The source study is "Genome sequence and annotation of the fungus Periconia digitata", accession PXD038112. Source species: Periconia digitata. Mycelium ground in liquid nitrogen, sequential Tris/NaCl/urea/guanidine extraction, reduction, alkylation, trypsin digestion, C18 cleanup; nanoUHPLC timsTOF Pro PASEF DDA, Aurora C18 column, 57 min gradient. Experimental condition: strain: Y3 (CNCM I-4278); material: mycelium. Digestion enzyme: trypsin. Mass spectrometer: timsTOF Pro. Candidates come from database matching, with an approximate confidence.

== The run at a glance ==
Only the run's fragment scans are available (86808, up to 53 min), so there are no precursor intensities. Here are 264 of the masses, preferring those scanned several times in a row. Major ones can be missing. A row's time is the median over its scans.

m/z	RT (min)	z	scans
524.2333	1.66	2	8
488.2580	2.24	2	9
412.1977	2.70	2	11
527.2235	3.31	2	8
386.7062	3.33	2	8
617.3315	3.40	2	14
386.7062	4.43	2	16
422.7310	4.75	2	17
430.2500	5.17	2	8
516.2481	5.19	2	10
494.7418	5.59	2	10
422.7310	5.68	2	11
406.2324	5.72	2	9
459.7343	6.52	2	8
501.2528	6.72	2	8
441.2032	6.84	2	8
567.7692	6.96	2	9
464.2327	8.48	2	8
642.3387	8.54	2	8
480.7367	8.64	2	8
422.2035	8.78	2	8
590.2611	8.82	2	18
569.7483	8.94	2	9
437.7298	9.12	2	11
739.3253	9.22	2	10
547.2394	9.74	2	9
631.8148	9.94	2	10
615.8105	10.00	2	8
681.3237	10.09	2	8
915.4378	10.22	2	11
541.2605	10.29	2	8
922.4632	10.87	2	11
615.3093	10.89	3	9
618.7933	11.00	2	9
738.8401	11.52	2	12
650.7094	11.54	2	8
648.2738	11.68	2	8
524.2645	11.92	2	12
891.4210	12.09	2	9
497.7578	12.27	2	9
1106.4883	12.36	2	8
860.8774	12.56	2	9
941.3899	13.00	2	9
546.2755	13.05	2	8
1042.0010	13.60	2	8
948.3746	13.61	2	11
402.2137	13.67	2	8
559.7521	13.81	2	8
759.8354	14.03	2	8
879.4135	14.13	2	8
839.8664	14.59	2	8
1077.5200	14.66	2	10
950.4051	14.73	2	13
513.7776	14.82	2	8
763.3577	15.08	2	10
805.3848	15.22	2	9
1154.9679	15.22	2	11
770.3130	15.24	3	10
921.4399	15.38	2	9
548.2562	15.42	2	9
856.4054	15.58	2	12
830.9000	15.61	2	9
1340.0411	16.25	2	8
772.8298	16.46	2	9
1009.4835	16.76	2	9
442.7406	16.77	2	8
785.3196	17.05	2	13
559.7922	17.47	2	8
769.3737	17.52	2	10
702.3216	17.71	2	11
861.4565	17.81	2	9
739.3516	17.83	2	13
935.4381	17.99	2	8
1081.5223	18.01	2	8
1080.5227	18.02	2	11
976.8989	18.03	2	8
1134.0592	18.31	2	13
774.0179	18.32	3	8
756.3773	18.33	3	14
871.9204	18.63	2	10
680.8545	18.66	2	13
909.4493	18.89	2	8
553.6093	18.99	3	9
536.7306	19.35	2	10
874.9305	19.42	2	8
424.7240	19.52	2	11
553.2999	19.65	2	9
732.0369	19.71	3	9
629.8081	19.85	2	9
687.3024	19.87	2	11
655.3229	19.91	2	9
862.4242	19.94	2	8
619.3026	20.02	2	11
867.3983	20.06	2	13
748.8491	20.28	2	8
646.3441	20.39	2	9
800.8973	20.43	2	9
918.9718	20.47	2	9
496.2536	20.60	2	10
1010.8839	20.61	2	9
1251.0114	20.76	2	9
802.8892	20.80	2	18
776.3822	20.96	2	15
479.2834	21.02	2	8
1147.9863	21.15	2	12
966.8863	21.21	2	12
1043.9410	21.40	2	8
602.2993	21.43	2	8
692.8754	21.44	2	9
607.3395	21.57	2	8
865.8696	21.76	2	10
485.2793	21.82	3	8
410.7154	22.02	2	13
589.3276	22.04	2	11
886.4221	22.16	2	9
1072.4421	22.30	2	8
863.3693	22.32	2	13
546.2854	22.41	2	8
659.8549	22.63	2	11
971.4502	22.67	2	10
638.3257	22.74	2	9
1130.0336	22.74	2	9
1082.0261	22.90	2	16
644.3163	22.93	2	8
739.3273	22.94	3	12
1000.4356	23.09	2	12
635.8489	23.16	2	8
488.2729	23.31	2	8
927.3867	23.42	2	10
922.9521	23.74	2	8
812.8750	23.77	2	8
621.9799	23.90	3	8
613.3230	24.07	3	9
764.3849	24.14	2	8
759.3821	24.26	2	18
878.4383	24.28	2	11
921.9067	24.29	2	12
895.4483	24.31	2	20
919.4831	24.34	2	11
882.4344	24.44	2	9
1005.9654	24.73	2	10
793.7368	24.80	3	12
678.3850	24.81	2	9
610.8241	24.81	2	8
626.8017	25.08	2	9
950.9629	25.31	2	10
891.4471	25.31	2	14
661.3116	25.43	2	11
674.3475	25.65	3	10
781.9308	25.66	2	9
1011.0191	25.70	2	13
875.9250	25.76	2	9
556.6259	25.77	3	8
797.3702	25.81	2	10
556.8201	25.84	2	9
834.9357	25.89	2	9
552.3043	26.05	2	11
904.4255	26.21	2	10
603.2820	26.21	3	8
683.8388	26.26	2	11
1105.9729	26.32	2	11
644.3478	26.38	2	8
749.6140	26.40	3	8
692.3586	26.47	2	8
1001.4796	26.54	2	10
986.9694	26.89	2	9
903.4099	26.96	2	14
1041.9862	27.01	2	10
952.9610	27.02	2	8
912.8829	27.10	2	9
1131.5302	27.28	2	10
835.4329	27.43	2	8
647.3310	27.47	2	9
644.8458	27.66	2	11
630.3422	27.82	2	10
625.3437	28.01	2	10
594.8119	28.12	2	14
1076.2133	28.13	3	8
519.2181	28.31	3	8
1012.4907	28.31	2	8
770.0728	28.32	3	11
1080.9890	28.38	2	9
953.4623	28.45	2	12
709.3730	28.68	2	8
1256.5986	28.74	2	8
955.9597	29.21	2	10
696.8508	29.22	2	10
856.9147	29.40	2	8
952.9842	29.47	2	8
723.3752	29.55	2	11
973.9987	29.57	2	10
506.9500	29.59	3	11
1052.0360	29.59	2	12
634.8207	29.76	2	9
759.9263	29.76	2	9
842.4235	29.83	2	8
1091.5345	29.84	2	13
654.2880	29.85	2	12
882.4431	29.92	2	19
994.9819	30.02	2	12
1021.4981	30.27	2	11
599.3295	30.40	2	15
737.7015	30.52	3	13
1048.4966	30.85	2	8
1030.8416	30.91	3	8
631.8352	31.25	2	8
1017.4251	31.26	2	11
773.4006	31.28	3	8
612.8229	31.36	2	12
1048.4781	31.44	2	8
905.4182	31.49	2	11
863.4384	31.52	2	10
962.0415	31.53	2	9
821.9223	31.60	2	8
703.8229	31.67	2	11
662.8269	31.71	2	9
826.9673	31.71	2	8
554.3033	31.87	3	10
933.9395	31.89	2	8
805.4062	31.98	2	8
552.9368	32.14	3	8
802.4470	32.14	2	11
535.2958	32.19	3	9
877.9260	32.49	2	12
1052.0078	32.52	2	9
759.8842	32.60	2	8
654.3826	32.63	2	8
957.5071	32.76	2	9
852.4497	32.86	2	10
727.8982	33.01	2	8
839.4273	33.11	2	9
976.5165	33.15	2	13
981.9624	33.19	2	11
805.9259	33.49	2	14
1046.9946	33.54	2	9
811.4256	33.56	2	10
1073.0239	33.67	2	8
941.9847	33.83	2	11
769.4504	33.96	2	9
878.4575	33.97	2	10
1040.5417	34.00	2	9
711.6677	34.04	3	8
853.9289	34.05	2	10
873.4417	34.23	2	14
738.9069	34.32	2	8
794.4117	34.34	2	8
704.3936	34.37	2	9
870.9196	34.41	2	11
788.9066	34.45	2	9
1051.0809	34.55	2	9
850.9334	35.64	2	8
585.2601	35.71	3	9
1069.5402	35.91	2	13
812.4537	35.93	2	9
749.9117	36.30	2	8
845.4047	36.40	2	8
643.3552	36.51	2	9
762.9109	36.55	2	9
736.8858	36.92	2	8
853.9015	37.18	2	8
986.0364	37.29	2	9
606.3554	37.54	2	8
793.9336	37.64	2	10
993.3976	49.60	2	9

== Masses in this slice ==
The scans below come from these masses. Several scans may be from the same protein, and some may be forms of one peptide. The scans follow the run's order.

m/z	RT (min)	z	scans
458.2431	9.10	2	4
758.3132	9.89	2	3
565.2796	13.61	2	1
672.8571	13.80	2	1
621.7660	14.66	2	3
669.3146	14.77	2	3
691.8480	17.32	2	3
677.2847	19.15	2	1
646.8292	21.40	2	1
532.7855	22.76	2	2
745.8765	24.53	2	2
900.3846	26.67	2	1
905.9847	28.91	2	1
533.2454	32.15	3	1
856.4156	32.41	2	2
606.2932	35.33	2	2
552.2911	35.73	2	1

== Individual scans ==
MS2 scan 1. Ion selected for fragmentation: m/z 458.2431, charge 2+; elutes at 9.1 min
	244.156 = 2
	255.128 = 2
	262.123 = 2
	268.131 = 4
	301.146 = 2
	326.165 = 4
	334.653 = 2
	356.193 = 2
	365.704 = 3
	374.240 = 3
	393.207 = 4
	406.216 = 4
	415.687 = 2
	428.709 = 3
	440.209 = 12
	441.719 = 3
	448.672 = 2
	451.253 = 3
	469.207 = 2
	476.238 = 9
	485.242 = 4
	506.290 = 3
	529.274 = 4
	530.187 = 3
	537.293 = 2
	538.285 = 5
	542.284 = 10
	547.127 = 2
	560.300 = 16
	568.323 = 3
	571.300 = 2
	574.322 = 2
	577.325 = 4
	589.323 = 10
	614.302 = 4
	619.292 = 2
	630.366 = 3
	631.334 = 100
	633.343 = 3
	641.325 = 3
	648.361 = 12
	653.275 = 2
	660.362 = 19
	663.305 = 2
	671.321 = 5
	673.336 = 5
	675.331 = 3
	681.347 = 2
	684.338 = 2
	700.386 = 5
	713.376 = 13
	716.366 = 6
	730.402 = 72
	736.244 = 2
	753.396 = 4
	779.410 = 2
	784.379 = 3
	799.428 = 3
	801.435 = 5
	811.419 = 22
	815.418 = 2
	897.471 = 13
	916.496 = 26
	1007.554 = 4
Rank 1: NAVAGENLK
Reliability: high, 99%
From: ferric-chelate reductase (NADPH) (PDIGIT_LOCUS7261, A0A9W4XV94)
Matched peaks: 268.131 b3-NH3+ | 356.193 b4+ | 365.704 y7++ | 374.240 y3+ | 542.284 y5-H2O+ | 560.300 y5+ | 614.302 y6-NH3+ | 631.334 y6+ | 713.376 y7-NH3+ | 730.402 y7+ | 801.435 y8+

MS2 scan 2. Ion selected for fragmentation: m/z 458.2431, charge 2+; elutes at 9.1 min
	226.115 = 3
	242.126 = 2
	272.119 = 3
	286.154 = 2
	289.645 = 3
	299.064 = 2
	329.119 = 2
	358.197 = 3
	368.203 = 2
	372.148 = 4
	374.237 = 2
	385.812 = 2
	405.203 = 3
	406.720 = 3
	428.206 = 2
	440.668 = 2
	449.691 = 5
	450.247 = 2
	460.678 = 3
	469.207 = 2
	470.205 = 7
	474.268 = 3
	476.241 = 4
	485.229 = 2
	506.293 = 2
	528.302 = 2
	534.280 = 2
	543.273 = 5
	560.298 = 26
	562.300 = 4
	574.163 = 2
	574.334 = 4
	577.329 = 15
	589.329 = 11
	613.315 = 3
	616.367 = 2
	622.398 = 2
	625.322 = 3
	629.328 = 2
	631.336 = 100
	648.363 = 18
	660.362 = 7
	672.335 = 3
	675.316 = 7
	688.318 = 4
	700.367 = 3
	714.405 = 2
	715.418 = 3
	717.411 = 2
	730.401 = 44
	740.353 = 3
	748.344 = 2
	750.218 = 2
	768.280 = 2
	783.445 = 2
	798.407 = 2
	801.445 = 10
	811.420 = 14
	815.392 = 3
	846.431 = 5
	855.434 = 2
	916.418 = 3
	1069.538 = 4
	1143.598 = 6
The same precursor as scan 1 and at about the same time. The peaks in common include that scan's y3+, y5+, y6+, y7+ and y8+.
Rank 1: NAVAGENLK
Reliability: high, 99%
From: ferric-chelate reductase (NADPH) (PDIGIT_LOCUS7261, A0A9W4XV94)
Matched peaks: 372.148 int(AGEN) | 374.237 y3+ | 543.273 y5-NH3+ | 560.298 y5+ | 613.315 y6-H2O+ | 631.336 y6+ | 730.401 y7+ | 801.445 y8+

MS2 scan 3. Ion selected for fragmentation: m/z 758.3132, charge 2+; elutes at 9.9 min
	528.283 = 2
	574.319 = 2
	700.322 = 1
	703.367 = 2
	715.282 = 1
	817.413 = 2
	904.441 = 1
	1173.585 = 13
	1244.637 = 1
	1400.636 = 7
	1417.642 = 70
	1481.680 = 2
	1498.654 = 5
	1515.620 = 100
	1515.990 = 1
Rank 1: NSSS[Phospho]DEIESSRPK
Reliability: very low, 20%
Other contenders: NS[Phospho]SSDEIESSRPK (very low, 20%); NSS[Phospho]SDEIESSRPK (very low, 15%)
The fragments leave the site open.
From: ferric-chelate reductase (NADPH) (PDIGIT_LOCUS7261, A0A9W4XV94), if the peptide is right
Matched peaks (first sequence): 703.367 y6+ | 715.282 b7-H3PO4+

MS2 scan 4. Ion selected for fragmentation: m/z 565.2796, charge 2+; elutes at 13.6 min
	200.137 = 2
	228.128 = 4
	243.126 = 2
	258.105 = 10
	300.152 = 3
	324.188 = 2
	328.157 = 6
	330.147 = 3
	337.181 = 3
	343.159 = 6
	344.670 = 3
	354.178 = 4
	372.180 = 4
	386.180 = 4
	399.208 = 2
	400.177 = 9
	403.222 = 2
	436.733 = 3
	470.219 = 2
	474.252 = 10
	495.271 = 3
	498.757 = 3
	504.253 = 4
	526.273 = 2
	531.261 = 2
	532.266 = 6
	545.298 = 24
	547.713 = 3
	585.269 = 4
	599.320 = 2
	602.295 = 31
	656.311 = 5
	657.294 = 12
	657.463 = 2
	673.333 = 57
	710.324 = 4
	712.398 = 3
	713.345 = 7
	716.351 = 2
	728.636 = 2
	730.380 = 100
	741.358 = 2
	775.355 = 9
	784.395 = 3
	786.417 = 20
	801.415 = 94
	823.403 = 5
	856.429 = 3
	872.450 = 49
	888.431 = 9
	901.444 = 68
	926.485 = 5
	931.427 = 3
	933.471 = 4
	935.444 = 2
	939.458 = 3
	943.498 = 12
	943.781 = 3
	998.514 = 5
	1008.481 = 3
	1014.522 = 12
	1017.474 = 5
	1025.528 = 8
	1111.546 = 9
Rank 1: DAAAAGQAALDR
Reliability: high, 99%
From: Chromatin-remodeling ATPase INO80 (PDIGIT_LOCUS6407, A0A9W4UCV8)
Matched peaks: 258.105 b3+ | 300.152 int(ALD) | 328.157 int(AAGQ) | 337.181 y6++ | 400.177 b5+ | 403.222 y3+ | 436.733 y9++ | 498.757 y11-H2O++ | 545.298 y5+ | 585.269 b7+ | 713.345 y7-NH3+ | 730.380 y7+ | 784.395 y8-NH3+ | 801.415 y8+ | 823.403 b10-NH3+ | 872.450 y9+ | 943.498 y10+ | 1014.522 y11+
Looks chimeric with: NLDLAANQNR, charge 2, m/z 564.79; its peaks: 343.159 b3+ | 531.261 y4+ | 602.295 y5+ | 673.333 y6+ | 786.417 y7+ | 901.444 y8+

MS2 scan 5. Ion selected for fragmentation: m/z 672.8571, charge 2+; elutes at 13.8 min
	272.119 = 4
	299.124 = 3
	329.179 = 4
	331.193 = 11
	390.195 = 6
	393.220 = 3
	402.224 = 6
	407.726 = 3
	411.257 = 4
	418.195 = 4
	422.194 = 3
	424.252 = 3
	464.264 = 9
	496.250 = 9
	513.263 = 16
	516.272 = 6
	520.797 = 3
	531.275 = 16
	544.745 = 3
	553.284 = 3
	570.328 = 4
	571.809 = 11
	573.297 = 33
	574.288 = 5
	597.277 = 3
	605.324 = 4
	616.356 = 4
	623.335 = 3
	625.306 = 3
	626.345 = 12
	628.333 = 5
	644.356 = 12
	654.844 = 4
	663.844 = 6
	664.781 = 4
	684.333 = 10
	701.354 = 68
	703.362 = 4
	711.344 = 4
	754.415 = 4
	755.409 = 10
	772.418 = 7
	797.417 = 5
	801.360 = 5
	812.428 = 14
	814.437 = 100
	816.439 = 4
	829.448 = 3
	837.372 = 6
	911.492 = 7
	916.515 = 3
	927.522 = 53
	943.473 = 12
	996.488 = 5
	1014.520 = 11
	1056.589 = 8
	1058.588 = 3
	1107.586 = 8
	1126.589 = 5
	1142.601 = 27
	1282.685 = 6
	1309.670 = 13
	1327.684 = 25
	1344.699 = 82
Rank 1: TTSQLLQGNAPSK
Reliability: high, 99%
From: Chromatin-remodeling ATPase INO80 (PDIGIT_LOCUS6407, A0A9W4UCV8)
Matched peaks: 272.119 b3-H2O+ | 329.179 int(SQL) | 331.193 y3+ | 390.195 a4+ | 407.726 y8++ | 418.195 b4+ | 464.264 y9++ | 513.263 b5-H2O+ | 516.272 y5+ | 531.275 b5+ | 571.809 y11++ | 573.297 y6+ | 626.345 b6-H2O+ | 644.356 b6+ | 663.844 p-H2O++ | 684.333 y7-NH3+ | 701.354 y7+ | 754.415 b7-H2O+ | 772.418 b7+ | 797.417 y8-NH3+ | 812.428 b8-NH3+ | 814.437 y8+ | 829.448 b8+ | 927.522 y9+ | 943.473 b9+ | 1014.520 b10+ | 1142.601 y11+ | 1344.699 p+

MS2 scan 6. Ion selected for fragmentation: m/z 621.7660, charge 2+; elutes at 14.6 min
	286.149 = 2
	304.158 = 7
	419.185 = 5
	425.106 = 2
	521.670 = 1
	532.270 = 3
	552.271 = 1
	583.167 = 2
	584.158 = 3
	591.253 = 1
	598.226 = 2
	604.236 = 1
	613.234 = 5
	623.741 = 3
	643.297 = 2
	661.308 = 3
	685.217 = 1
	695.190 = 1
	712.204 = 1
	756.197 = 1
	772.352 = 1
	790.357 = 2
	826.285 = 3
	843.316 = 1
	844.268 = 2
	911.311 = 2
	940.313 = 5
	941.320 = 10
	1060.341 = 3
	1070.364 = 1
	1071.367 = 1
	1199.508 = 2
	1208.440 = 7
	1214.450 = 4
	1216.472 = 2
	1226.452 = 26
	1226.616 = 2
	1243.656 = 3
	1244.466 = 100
Rank 1: GMTEYEDLER
Reliability: low, 60%
Other contenders: GMTYEEDLER (very low, 10%)
Two adjacent residues could be the other way round.
From: PAC domain-containing protein (PDIGIT_LOCUS9005, A0A9W4XWF3), if the peptide is right
Matched peaks (first sequence): 286.149 y2-H2O+ | 304.158 y2+ | 532.270 y4+ | 643.297 y5-H2O+ | 661.308 y5+ | 826.285 b7+

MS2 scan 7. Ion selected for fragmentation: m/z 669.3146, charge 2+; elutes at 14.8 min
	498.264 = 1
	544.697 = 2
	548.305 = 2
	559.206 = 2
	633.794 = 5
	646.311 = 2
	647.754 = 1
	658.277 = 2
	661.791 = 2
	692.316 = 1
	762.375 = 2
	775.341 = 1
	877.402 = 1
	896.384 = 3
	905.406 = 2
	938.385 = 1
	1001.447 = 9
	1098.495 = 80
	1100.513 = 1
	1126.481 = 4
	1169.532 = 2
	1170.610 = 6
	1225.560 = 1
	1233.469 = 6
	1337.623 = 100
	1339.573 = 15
Rank 1: APAPPEEDIENR
Reliability: fairly high, 90%
From: Uncharacterized protein (PDIGIT_LOCUS9084, A0A9W4UHC6)
Matched peaks: 633.794 y11++ | 646.311 y5+ | 692.316 b7+ | 775.341 y6+ | 1001.447 y8+ | 1098.495 y9+ | 1169.532 y10+ | 1337.623 p+

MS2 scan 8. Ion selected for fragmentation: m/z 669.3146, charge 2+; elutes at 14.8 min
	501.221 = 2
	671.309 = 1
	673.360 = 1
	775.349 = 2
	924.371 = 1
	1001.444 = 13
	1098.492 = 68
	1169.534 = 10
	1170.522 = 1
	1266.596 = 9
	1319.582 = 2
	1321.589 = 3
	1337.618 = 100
The same precursor as scan 7 and at about the same time. Shared peaks include that scan's y6+, y8+, y9+ and y10+.
Rank 1: APAPPEEDIENR
Reliability: fairly high, 90%
From: Uncharacterized protein (PDIGIT_LOCUS9084, A0A9W4UHC6)
Matched peaks: 501.221 y8++ | 775.349 y6+ | 1001.444 y8+ | 1098.492 y9+ | 1169.534 y10+ | 1266.596 y11+ | 1337.618 p+

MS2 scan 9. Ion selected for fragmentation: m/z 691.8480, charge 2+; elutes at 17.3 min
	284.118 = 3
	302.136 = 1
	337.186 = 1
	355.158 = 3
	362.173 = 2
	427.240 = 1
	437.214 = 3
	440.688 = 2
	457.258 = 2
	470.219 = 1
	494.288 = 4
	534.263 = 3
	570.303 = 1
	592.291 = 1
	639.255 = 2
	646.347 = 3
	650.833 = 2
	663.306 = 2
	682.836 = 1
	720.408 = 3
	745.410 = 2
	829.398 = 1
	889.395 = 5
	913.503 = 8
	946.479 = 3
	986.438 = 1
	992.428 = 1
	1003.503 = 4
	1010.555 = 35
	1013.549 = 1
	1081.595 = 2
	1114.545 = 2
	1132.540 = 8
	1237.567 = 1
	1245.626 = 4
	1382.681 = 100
Rank 1: HLEGPEPEYLAK
Reliability: high, 99%
From: Uncharacterized protein (PDIGIT_LOCUS9084, A0A9W4UHC6)
Matched peaks: 362.173 b3-H2O+ | 437.214 b4+ | 494.288 y4+ | 534.263 b5+ | 663.306 b6+ | 682.836 p-H2O++ | 889.395 b8+ | 946.479 y8+ | 1003.503 y9+ | 1114.545 y10-H2O+ | 1132.540 y10+ | 1245.626 y11+ | 1382.681 p+

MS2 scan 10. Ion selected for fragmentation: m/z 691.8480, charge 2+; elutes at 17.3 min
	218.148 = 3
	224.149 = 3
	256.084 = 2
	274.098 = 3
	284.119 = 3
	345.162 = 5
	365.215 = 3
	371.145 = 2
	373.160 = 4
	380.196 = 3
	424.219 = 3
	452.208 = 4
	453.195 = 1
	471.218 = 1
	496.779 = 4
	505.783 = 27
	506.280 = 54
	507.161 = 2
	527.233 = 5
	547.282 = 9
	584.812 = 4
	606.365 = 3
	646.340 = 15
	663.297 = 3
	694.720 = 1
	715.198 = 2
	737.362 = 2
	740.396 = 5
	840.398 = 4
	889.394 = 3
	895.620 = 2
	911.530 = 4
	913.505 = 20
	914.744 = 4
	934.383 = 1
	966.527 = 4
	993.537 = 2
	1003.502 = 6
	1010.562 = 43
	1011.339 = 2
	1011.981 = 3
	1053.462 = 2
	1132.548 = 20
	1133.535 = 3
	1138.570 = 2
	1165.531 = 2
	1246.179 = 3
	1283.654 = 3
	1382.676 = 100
The same precursor as scan 9 and at about the same time. Recurring here: that scan's b6+, b8+, y9+ and y10+.
Rank 1: HLEGPEPEYLAK
Reliability: low, 50%
From: Uncharacterized protein (PDIGIT_LOCUS9084, A0A9W4UHC6), if the peptide is right
Matched peaks: 218.148 y2+ | 380.196 b3+ | 663.297 b6+ | 889.394 b8+ | 1003.502 y9+ | 1132.548 y10+ | 1165.531 b10+ | 1382.676 p+

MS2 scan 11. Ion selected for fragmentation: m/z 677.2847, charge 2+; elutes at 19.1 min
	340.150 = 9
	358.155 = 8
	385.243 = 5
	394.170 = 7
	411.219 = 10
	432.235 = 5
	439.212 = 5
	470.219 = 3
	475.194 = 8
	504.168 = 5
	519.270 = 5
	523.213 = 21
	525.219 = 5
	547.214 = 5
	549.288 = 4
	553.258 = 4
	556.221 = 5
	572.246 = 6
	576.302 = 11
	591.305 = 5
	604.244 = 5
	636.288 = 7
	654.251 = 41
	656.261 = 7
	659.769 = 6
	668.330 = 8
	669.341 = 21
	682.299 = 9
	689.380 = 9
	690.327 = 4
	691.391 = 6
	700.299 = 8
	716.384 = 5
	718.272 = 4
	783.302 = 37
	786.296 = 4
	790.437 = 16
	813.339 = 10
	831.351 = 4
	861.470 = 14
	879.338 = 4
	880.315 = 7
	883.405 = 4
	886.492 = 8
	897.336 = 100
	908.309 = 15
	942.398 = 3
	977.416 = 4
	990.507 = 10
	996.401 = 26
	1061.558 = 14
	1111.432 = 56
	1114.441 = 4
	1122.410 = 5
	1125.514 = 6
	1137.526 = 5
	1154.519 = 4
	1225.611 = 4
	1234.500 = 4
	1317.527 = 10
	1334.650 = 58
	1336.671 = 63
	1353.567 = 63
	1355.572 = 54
Rank 1: ELDVNEMEC[Carbamidomethyl]SK
Reliability: high, 99%
From: Chromatin-remodeling ATPase INO80 (PDIGIT_LOCUS6407, A0A9W4UCV8)
Matched peaks: 340.150 b3-H2O+ | 358.155 b3+ | 394.170 y3+ | 439.212 b4-H2O+ | 504.168 int(NEME) | 523.213 y4+ | 547.214 y9-H2O++ | 553.258 b5-H2O+ | 556.221 y9++ | 604.244 y10-NH3++ | 654.251 y5+ | 682.299 b6-H2O+ | 700.299 b6+ | 783.302 y6+ | 813.339 b7-H2O+ | 831.351 b7+ | 879.338 y7-H2O+ | 880.315 y7-NH3+ | 897.336 y7+ | 942.398 b8-H2O+ | 996.401 y8+ | 1111.432 y9+

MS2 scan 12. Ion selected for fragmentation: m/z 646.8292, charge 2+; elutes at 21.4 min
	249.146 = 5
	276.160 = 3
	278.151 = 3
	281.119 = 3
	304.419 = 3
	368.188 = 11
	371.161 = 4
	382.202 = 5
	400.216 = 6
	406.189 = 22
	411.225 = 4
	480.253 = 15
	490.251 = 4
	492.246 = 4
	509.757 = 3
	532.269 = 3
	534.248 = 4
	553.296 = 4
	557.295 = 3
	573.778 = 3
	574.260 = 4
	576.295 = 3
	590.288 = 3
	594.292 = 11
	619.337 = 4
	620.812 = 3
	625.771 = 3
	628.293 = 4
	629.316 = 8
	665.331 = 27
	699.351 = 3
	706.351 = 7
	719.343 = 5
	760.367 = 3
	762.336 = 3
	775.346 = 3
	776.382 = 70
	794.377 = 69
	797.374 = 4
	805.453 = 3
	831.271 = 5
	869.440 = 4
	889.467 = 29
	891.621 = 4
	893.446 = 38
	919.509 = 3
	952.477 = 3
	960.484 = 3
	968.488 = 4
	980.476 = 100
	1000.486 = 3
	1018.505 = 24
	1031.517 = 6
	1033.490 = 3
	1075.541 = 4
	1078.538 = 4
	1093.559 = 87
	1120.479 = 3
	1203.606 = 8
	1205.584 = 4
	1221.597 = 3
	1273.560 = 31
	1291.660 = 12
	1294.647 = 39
Rank 1: AQISVEANGFTR
Reliability: high, 99%
From: ferric-chelate reductase (NADPH) (PDIGIT_LOCUS7261, A0A9W4XV94)
Matched peaks: 276.160 y2+ | 382.202 b4-H2O+ | 400.216 b4+ | 480.253 y4+ | 576.295 y5-H2O+ | 594.292 y5+ | 665.331 y6+ | 794.377 y7+ | 893.446 y8+ | 980.476 y9+ | 1075.541 y10-H2O+ | 1093.559 y10+ | 1203.606 y11-H2O+ | 1221.597 y11+

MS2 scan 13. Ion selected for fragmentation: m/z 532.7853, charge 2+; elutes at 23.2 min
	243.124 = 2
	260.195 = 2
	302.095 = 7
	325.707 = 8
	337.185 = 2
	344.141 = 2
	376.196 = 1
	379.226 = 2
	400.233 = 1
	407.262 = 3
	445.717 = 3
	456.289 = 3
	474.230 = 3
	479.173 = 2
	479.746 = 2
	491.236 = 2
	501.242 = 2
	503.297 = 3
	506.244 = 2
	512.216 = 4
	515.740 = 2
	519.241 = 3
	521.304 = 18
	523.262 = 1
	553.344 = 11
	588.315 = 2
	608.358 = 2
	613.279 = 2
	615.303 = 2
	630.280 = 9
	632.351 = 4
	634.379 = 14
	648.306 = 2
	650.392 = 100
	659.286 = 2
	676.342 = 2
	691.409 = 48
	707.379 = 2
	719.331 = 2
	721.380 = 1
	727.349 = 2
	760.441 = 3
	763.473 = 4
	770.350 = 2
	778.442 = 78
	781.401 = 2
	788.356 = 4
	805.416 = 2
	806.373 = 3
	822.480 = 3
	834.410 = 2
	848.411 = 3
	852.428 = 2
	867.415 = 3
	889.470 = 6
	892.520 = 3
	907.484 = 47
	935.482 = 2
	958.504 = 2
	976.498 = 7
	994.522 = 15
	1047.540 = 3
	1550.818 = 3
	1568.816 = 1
Rank 1: GDELPPIAPR
Reliability: high, 99%
From: Chromatin-remodeling ATPase INO80 (PDIGIT_LOCUS6407, A0A9W4UCV8)
Matched peaks: 302.095 b3+ | 325.707 y6++ | 456.289 y4+ | 553.344 y5+ | 650.392 y6+ | 763.473 y7+ | 892.520 y8+
Looks chimeric with: ASESGLNFIK, charge 2, m/z 533.28; its peaks: 260.195 y2+ | 407.262 y3+ | 521.304 y4+ | 691.409 y6+ | 778.442 y7+ | 907.484 y8+

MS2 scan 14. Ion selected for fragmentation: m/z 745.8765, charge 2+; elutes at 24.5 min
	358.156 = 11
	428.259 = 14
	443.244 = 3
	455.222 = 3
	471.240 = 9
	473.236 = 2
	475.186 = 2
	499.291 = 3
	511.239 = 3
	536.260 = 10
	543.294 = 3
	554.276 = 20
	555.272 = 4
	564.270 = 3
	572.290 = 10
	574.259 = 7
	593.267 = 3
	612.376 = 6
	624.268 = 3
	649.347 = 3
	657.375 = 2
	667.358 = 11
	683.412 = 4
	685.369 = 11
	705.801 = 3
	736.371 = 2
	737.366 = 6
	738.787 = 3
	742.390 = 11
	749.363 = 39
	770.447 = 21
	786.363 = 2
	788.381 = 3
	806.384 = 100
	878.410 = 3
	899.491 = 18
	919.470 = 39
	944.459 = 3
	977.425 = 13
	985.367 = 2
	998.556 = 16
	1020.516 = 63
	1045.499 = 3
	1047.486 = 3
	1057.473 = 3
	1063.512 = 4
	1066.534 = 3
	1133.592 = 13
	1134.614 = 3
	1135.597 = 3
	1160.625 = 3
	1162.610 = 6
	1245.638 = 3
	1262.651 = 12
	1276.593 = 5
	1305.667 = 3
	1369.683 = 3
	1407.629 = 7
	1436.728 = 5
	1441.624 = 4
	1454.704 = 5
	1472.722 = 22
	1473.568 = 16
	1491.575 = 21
Rank 1: EVEITIGPSSTETK
Reliability: fairly high, 90%
From: Uncharacterized protein (PDIGIT_LOCUS9084, A0A9W4UHC6)
Matched peaks: 358.156 b3+ | 443.244 a4+ | 471.240 b4+ | 554.276 b5-H2O+ | 572.290 b5+ | 657.375 a6+ | 667.358 b6-H2O+ | 685.369 b6+ | 737.366 p-NH3++ | 742.390 b7+ | 749.363 y7+ | 788.381 y8-H2O+ | 806.384 y8+ | 919.470 y9+ | 1020.516 y10+ | 1133.592 y11+ | 1245.638 y12-NH3+ | 1262.651 y12+

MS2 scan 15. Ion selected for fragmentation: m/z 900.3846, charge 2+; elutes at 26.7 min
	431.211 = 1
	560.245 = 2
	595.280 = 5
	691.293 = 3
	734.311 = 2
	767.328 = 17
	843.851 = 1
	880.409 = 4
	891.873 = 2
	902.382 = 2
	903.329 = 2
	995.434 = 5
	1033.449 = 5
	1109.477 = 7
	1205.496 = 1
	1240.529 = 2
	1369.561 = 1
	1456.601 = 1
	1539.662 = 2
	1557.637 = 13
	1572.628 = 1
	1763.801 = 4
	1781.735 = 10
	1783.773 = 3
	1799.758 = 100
Rank 1: IETSEMNDIGDSGFER
Reliability: high, 99%
From: Chromatin-remodeling ATPase INO80 (PDIGIT_LOCUS6407, A0A9W4UCV8)
Matched peaks: 431.211 b4+ | 560.245 b5+ | 595.280 y5+ | 691.293 b6+ | 767.328 y7+ | 843.851 y15++ | 880.409 y8+ | 891.873 p-NH3++ | 903.329 b8-NH3+ | 995.434 y9+ | 1033.449 b9+ | 1109.477 y10+ | 1205.496 b11+ | 1240.529 y11+ | 1369.561 y12+ | 1456.601 y13+ | 1557.637 y14+ | 1799.758 p+

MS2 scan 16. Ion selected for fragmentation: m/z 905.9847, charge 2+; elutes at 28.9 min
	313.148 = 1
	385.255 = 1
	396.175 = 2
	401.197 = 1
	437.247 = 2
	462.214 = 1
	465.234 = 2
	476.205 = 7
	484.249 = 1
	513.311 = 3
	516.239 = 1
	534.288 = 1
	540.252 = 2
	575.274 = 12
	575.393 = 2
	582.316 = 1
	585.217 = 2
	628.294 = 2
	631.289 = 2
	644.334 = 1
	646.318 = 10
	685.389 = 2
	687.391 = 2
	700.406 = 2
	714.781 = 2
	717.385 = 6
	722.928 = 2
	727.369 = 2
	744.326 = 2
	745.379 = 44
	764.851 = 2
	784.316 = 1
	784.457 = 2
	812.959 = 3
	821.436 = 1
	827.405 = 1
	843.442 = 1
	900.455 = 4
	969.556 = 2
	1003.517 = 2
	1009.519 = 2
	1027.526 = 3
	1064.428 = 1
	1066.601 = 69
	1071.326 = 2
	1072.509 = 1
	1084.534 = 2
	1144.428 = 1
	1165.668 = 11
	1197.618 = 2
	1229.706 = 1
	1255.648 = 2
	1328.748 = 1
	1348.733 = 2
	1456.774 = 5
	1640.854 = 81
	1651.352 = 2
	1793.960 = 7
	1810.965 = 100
Rank 1: GLPSQYVPGQVATQPLR
Reliability: high, 99%
From: Uncharacterized protein (PDIGIT_LOCUS9084, A0A9W4UHC6)
Matched peaks: 313.148 int(PSQ) | 385.255 y3+ | 513.311 y4+ | 646.318 b6+ | 685.389 y6+ | 717.385 a7+ | 727.369 b7-H2O+ | 745.379 b7+ | 784.457 y7+ | 969.556 y9+ | 1009.519 b10-H2O+ | 1027.526 b10+ | 1066.601 y10+ | 1165.668 y11+ | 1197.618 b12+ | 1328.748 y12+ | 1456.774 y13+ | 1640.854 y15+ | 1810.965 p+

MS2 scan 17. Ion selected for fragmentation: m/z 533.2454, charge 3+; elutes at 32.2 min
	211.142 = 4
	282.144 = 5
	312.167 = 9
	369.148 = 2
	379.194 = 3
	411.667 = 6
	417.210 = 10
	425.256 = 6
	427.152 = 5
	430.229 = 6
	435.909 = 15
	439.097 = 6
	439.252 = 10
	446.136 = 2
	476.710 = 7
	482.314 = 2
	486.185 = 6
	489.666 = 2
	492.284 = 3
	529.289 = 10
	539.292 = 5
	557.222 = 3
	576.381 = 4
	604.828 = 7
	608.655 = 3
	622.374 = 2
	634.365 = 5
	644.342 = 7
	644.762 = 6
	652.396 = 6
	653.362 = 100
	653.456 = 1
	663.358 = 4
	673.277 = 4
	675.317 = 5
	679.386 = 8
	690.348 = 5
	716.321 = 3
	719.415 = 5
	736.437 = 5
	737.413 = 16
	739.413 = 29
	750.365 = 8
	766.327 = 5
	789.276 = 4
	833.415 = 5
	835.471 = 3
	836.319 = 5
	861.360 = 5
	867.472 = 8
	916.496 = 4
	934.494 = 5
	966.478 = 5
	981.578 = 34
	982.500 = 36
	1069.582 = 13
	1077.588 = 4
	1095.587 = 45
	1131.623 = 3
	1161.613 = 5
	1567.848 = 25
Rank 1: no confident match

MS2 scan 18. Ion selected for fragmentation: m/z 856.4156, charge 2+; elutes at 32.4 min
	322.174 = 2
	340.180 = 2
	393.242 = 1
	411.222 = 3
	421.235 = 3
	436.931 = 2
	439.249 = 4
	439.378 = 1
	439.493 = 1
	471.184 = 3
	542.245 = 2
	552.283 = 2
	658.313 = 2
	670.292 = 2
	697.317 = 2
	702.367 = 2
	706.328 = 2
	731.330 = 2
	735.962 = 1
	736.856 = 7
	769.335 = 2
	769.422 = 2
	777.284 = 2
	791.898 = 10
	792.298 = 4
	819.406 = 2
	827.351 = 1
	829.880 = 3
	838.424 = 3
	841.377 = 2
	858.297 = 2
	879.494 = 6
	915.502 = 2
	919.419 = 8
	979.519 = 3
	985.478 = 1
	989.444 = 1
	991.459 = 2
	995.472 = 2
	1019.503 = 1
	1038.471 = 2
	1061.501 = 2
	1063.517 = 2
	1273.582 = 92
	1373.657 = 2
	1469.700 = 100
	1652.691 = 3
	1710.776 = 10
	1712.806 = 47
Rank 1: ELPVPDAADVQAEMAR
Reliability: fairly high, 90%
From: Chromatin-remodeling ATPase INO80 (PDIGIT_LOCUS6407, A0A9W4UCV8)
Matched peaks: 322.174 b3-H2O+ | 340.180 b3+ | 439.249 b4+ | 791.898 y15++ | 919.419 y8+ | 1061.501 y10+ | 1273.582 y12+ | 1469.700 y14+

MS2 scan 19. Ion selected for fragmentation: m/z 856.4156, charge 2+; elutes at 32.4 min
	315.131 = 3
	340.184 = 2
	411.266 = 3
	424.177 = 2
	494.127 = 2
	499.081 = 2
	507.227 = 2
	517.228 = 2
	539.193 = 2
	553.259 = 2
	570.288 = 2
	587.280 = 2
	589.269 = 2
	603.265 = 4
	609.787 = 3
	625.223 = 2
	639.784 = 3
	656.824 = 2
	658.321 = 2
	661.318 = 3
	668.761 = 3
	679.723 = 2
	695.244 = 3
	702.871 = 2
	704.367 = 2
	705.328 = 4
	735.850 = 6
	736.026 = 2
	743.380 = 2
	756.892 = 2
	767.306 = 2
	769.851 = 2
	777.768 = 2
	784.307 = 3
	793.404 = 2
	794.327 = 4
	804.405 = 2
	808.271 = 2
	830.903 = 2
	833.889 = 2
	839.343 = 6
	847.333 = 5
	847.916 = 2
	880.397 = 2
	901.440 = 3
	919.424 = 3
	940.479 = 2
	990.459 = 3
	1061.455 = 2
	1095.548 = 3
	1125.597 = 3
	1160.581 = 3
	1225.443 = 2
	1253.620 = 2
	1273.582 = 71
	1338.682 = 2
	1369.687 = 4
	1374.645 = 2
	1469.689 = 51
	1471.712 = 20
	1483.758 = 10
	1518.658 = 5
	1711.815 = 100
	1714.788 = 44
Same precursor as scan 18 and at about the same time. The peaks in common include that scan's b3+, y8+, y12+ and y14+.
Rank 1: ELPVPDAADVQAEMAR
Reliability: fairly high, 90%
From: Chromatin-remodeling ATPase INO80 (PDIGIT_LOCUS6407, A0A9W4UCV8)
Matched peaks: 340.184 b3+ | 705.328 y6+ | 793.404 b8+ | 804.405 y7+ | 919.424 y8+ | 990.459 y9+ | 1273.582 y12+ | 1469.689 y14+ | 1711.815 p+

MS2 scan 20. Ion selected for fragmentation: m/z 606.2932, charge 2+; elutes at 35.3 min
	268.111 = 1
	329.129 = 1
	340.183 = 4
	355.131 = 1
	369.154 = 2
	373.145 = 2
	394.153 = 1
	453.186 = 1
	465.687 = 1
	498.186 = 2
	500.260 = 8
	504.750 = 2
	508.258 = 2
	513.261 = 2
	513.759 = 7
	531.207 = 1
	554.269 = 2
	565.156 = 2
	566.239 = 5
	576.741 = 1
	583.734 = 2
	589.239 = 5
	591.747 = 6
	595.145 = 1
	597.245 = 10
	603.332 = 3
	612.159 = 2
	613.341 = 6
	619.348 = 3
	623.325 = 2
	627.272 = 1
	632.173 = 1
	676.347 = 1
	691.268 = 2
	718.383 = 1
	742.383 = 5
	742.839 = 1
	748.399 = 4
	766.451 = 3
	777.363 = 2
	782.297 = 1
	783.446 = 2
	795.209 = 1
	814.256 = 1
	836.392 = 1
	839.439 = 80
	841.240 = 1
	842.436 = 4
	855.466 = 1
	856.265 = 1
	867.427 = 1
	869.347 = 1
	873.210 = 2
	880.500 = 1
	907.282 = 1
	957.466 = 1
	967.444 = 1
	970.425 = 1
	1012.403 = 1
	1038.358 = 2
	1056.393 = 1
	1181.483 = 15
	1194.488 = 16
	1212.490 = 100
Rank 1: DAWPELPMPR
Reliability: medium, 80%
From: Uncharacterized protein (PDIGIT_LOCUS9084, A0A9W4UHC6), if the peptide is right
Matched peaks: 340.183 int(PEL) | 355.131 b3-H2O+ | 373.145 b3+ | 500.260 y4+ | 504.750 y8-NH3++ | 513.261 y8++ | 613.341 y5+ | 742.383 y6+ | 839.439 y7+

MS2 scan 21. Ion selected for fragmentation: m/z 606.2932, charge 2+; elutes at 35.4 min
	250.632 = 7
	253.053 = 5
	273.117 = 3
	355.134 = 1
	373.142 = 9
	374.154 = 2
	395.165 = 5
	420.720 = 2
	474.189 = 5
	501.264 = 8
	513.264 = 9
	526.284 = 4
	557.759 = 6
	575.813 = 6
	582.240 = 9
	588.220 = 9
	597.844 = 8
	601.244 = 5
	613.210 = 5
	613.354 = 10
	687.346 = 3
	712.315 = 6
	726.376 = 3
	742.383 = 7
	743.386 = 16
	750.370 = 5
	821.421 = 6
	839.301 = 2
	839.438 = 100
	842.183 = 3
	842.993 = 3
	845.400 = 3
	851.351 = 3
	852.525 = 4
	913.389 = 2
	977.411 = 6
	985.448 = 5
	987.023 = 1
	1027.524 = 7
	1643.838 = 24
Rank 1: DAWPELPMPR
Reliability: medium, 80%
From: Uncharacterized protein (PDIGIT_LOCUS9084, A0A9W4UHC6), if the peptide is right
Matched peaks: 355.134 b3-H2O+ | 513.264 y8++ | 613.354 y5+ | 742.383 y6+ | 821.421 y7-H2O+ | 839.438 y7+

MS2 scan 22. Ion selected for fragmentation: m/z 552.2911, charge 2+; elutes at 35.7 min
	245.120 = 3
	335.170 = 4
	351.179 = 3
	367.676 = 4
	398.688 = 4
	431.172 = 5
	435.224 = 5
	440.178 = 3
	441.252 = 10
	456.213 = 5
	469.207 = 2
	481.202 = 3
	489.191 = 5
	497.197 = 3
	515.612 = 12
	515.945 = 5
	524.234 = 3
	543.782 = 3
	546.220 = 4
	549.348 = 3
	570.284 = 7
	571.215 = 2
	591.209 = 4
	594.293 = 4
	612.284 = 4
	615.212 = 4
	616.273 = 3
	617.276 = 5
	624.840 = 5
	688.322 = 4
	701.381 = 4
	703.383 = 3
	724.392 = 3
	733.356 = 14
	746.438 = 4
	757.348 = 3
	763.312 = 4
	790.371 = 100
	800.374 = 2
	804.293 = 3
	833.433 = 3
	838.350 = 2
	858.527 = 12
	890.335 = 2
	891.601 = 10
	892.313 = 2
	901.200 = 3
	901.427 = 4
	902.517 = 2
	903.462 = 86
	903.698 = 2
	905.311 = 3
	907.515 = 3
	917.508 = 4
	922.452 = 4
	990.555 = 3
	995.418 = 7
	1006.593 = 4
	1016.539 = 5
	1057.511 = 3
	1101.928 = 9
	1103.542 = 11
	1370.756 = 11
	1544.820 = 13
Rank 1: SLLGYEFFK
Reliability: high, 99%
From: ferric-chelate reductase (NADPH) (PDIGIT_LOCUS7261, A0A9W4XV94)
Matched peaks: 440.178 int(YEF) | 441.252 y3+ | 543.782 p-NH3++ | 570.284 y4+ | 733.356 y5+ | 790.371 y6+ | 903.462 y7+ | 1016.539 y8+

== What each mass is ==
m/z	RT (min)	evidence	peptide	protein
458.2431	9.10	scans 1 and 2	NAVAGENLK	ferric-chelate reductase (NADPH) (A0A9W4XV94)
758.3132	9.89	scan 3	NSSS[Phospho]DEIESSRPK (only a guess)	ferric-chelate reductase (NADPH) (A0A9W4XV94), if the peptide is right
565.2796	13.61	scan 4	DAAAAGQAALDR	Chromatin-remodeling ATPase INO80 (A0A9W4UCV8)
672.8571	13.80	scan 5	TTSQLLQGNAPSK	Chromatin-remodeling ATPase INO80 (A0A9W4UCV8)
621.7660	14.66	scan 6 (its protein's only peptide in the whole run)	GMTEYEDLER (uncertain)	PAC domain-containing protein (A0A9W4XWF3), if the peptide is right (rests on one peptide)
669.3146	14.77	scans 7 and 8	APAPPEEDIENR	Uncharacterized protein (A0A9W4UHC6)
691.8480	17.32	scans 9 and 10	HLEGPEPEYLAK	Uncharacterized protein (A0A9W4UHC6)
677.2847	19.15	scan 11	ELDVNEMEC[Carbamidomethyl]SK	Chromatin-remodeling ATPase INO80 (A0A9W4UCV8)
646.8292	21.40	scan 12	AQISVEANGFTR	ferric-chelate reductase (NADPH) (A0A9W4XV94)
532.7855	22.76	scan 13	GDELPPIAPR	Chromatin-remodeling ATPase INO80 (A0A9W4UCV8)
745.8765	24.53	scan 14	EVEITIGPSSTETK	Uncharacterized protein (A0A9W4UHC6)
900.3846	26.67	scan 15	IETSEMNDIGDSGFER	Chromatin-remodeling ATPase INO80 (A0A9W4UCV8)
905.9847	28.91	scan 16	GLPSQYVPGQVATQPLR	Uncharacterized protein (A0A9W4UHC6)
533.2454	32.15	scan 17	no label	-
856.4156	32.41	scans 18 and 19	ELPVPDAADVQAEMAR	Chromatin-remodeling ATPase INO80 (A0A9W4UCV8)
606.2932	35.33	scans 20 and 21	DAWPELPMPR (uncertain)	Uncharacterized protein (A0A9W4UHC6), if the peptide is right
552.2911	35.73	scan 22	SLLGYEFFK	ferric-chelate reductase (NADPH) (A0A9W4XV94)

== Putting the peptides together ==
- Scans 1, 2, 12 and 22: 3 peptides of ferric-chelate reductase (NADPH) (PDIGIT_LOCUS7261, A0A9W4XV94). These scans cover residues 250-258, 314-325 and 610-618 of its 639 residues. Scan 3 may belong here too.
- Scans 4, 5, 11, 13, 15, 18 and 19: 6 peptides of Chromatin-remodeling ATPase INO80 (PDIGIT_LOCUS6407, A0A9W4UCV8). These scans cover residues 299-330, 343-353, 456-468 and 520-541 of its 1660 residues.
- Scans 7, 8, 9, 14 and 16: 4 peptides of Uncharacterized protein (PDIGIT_LOCUS9084, A0A9W4UHC6). These scans cover residues 33-46, 84-95, 119-130 and 134-150 of its 663 residues. Scans 10, 20 and 21 may belong here too.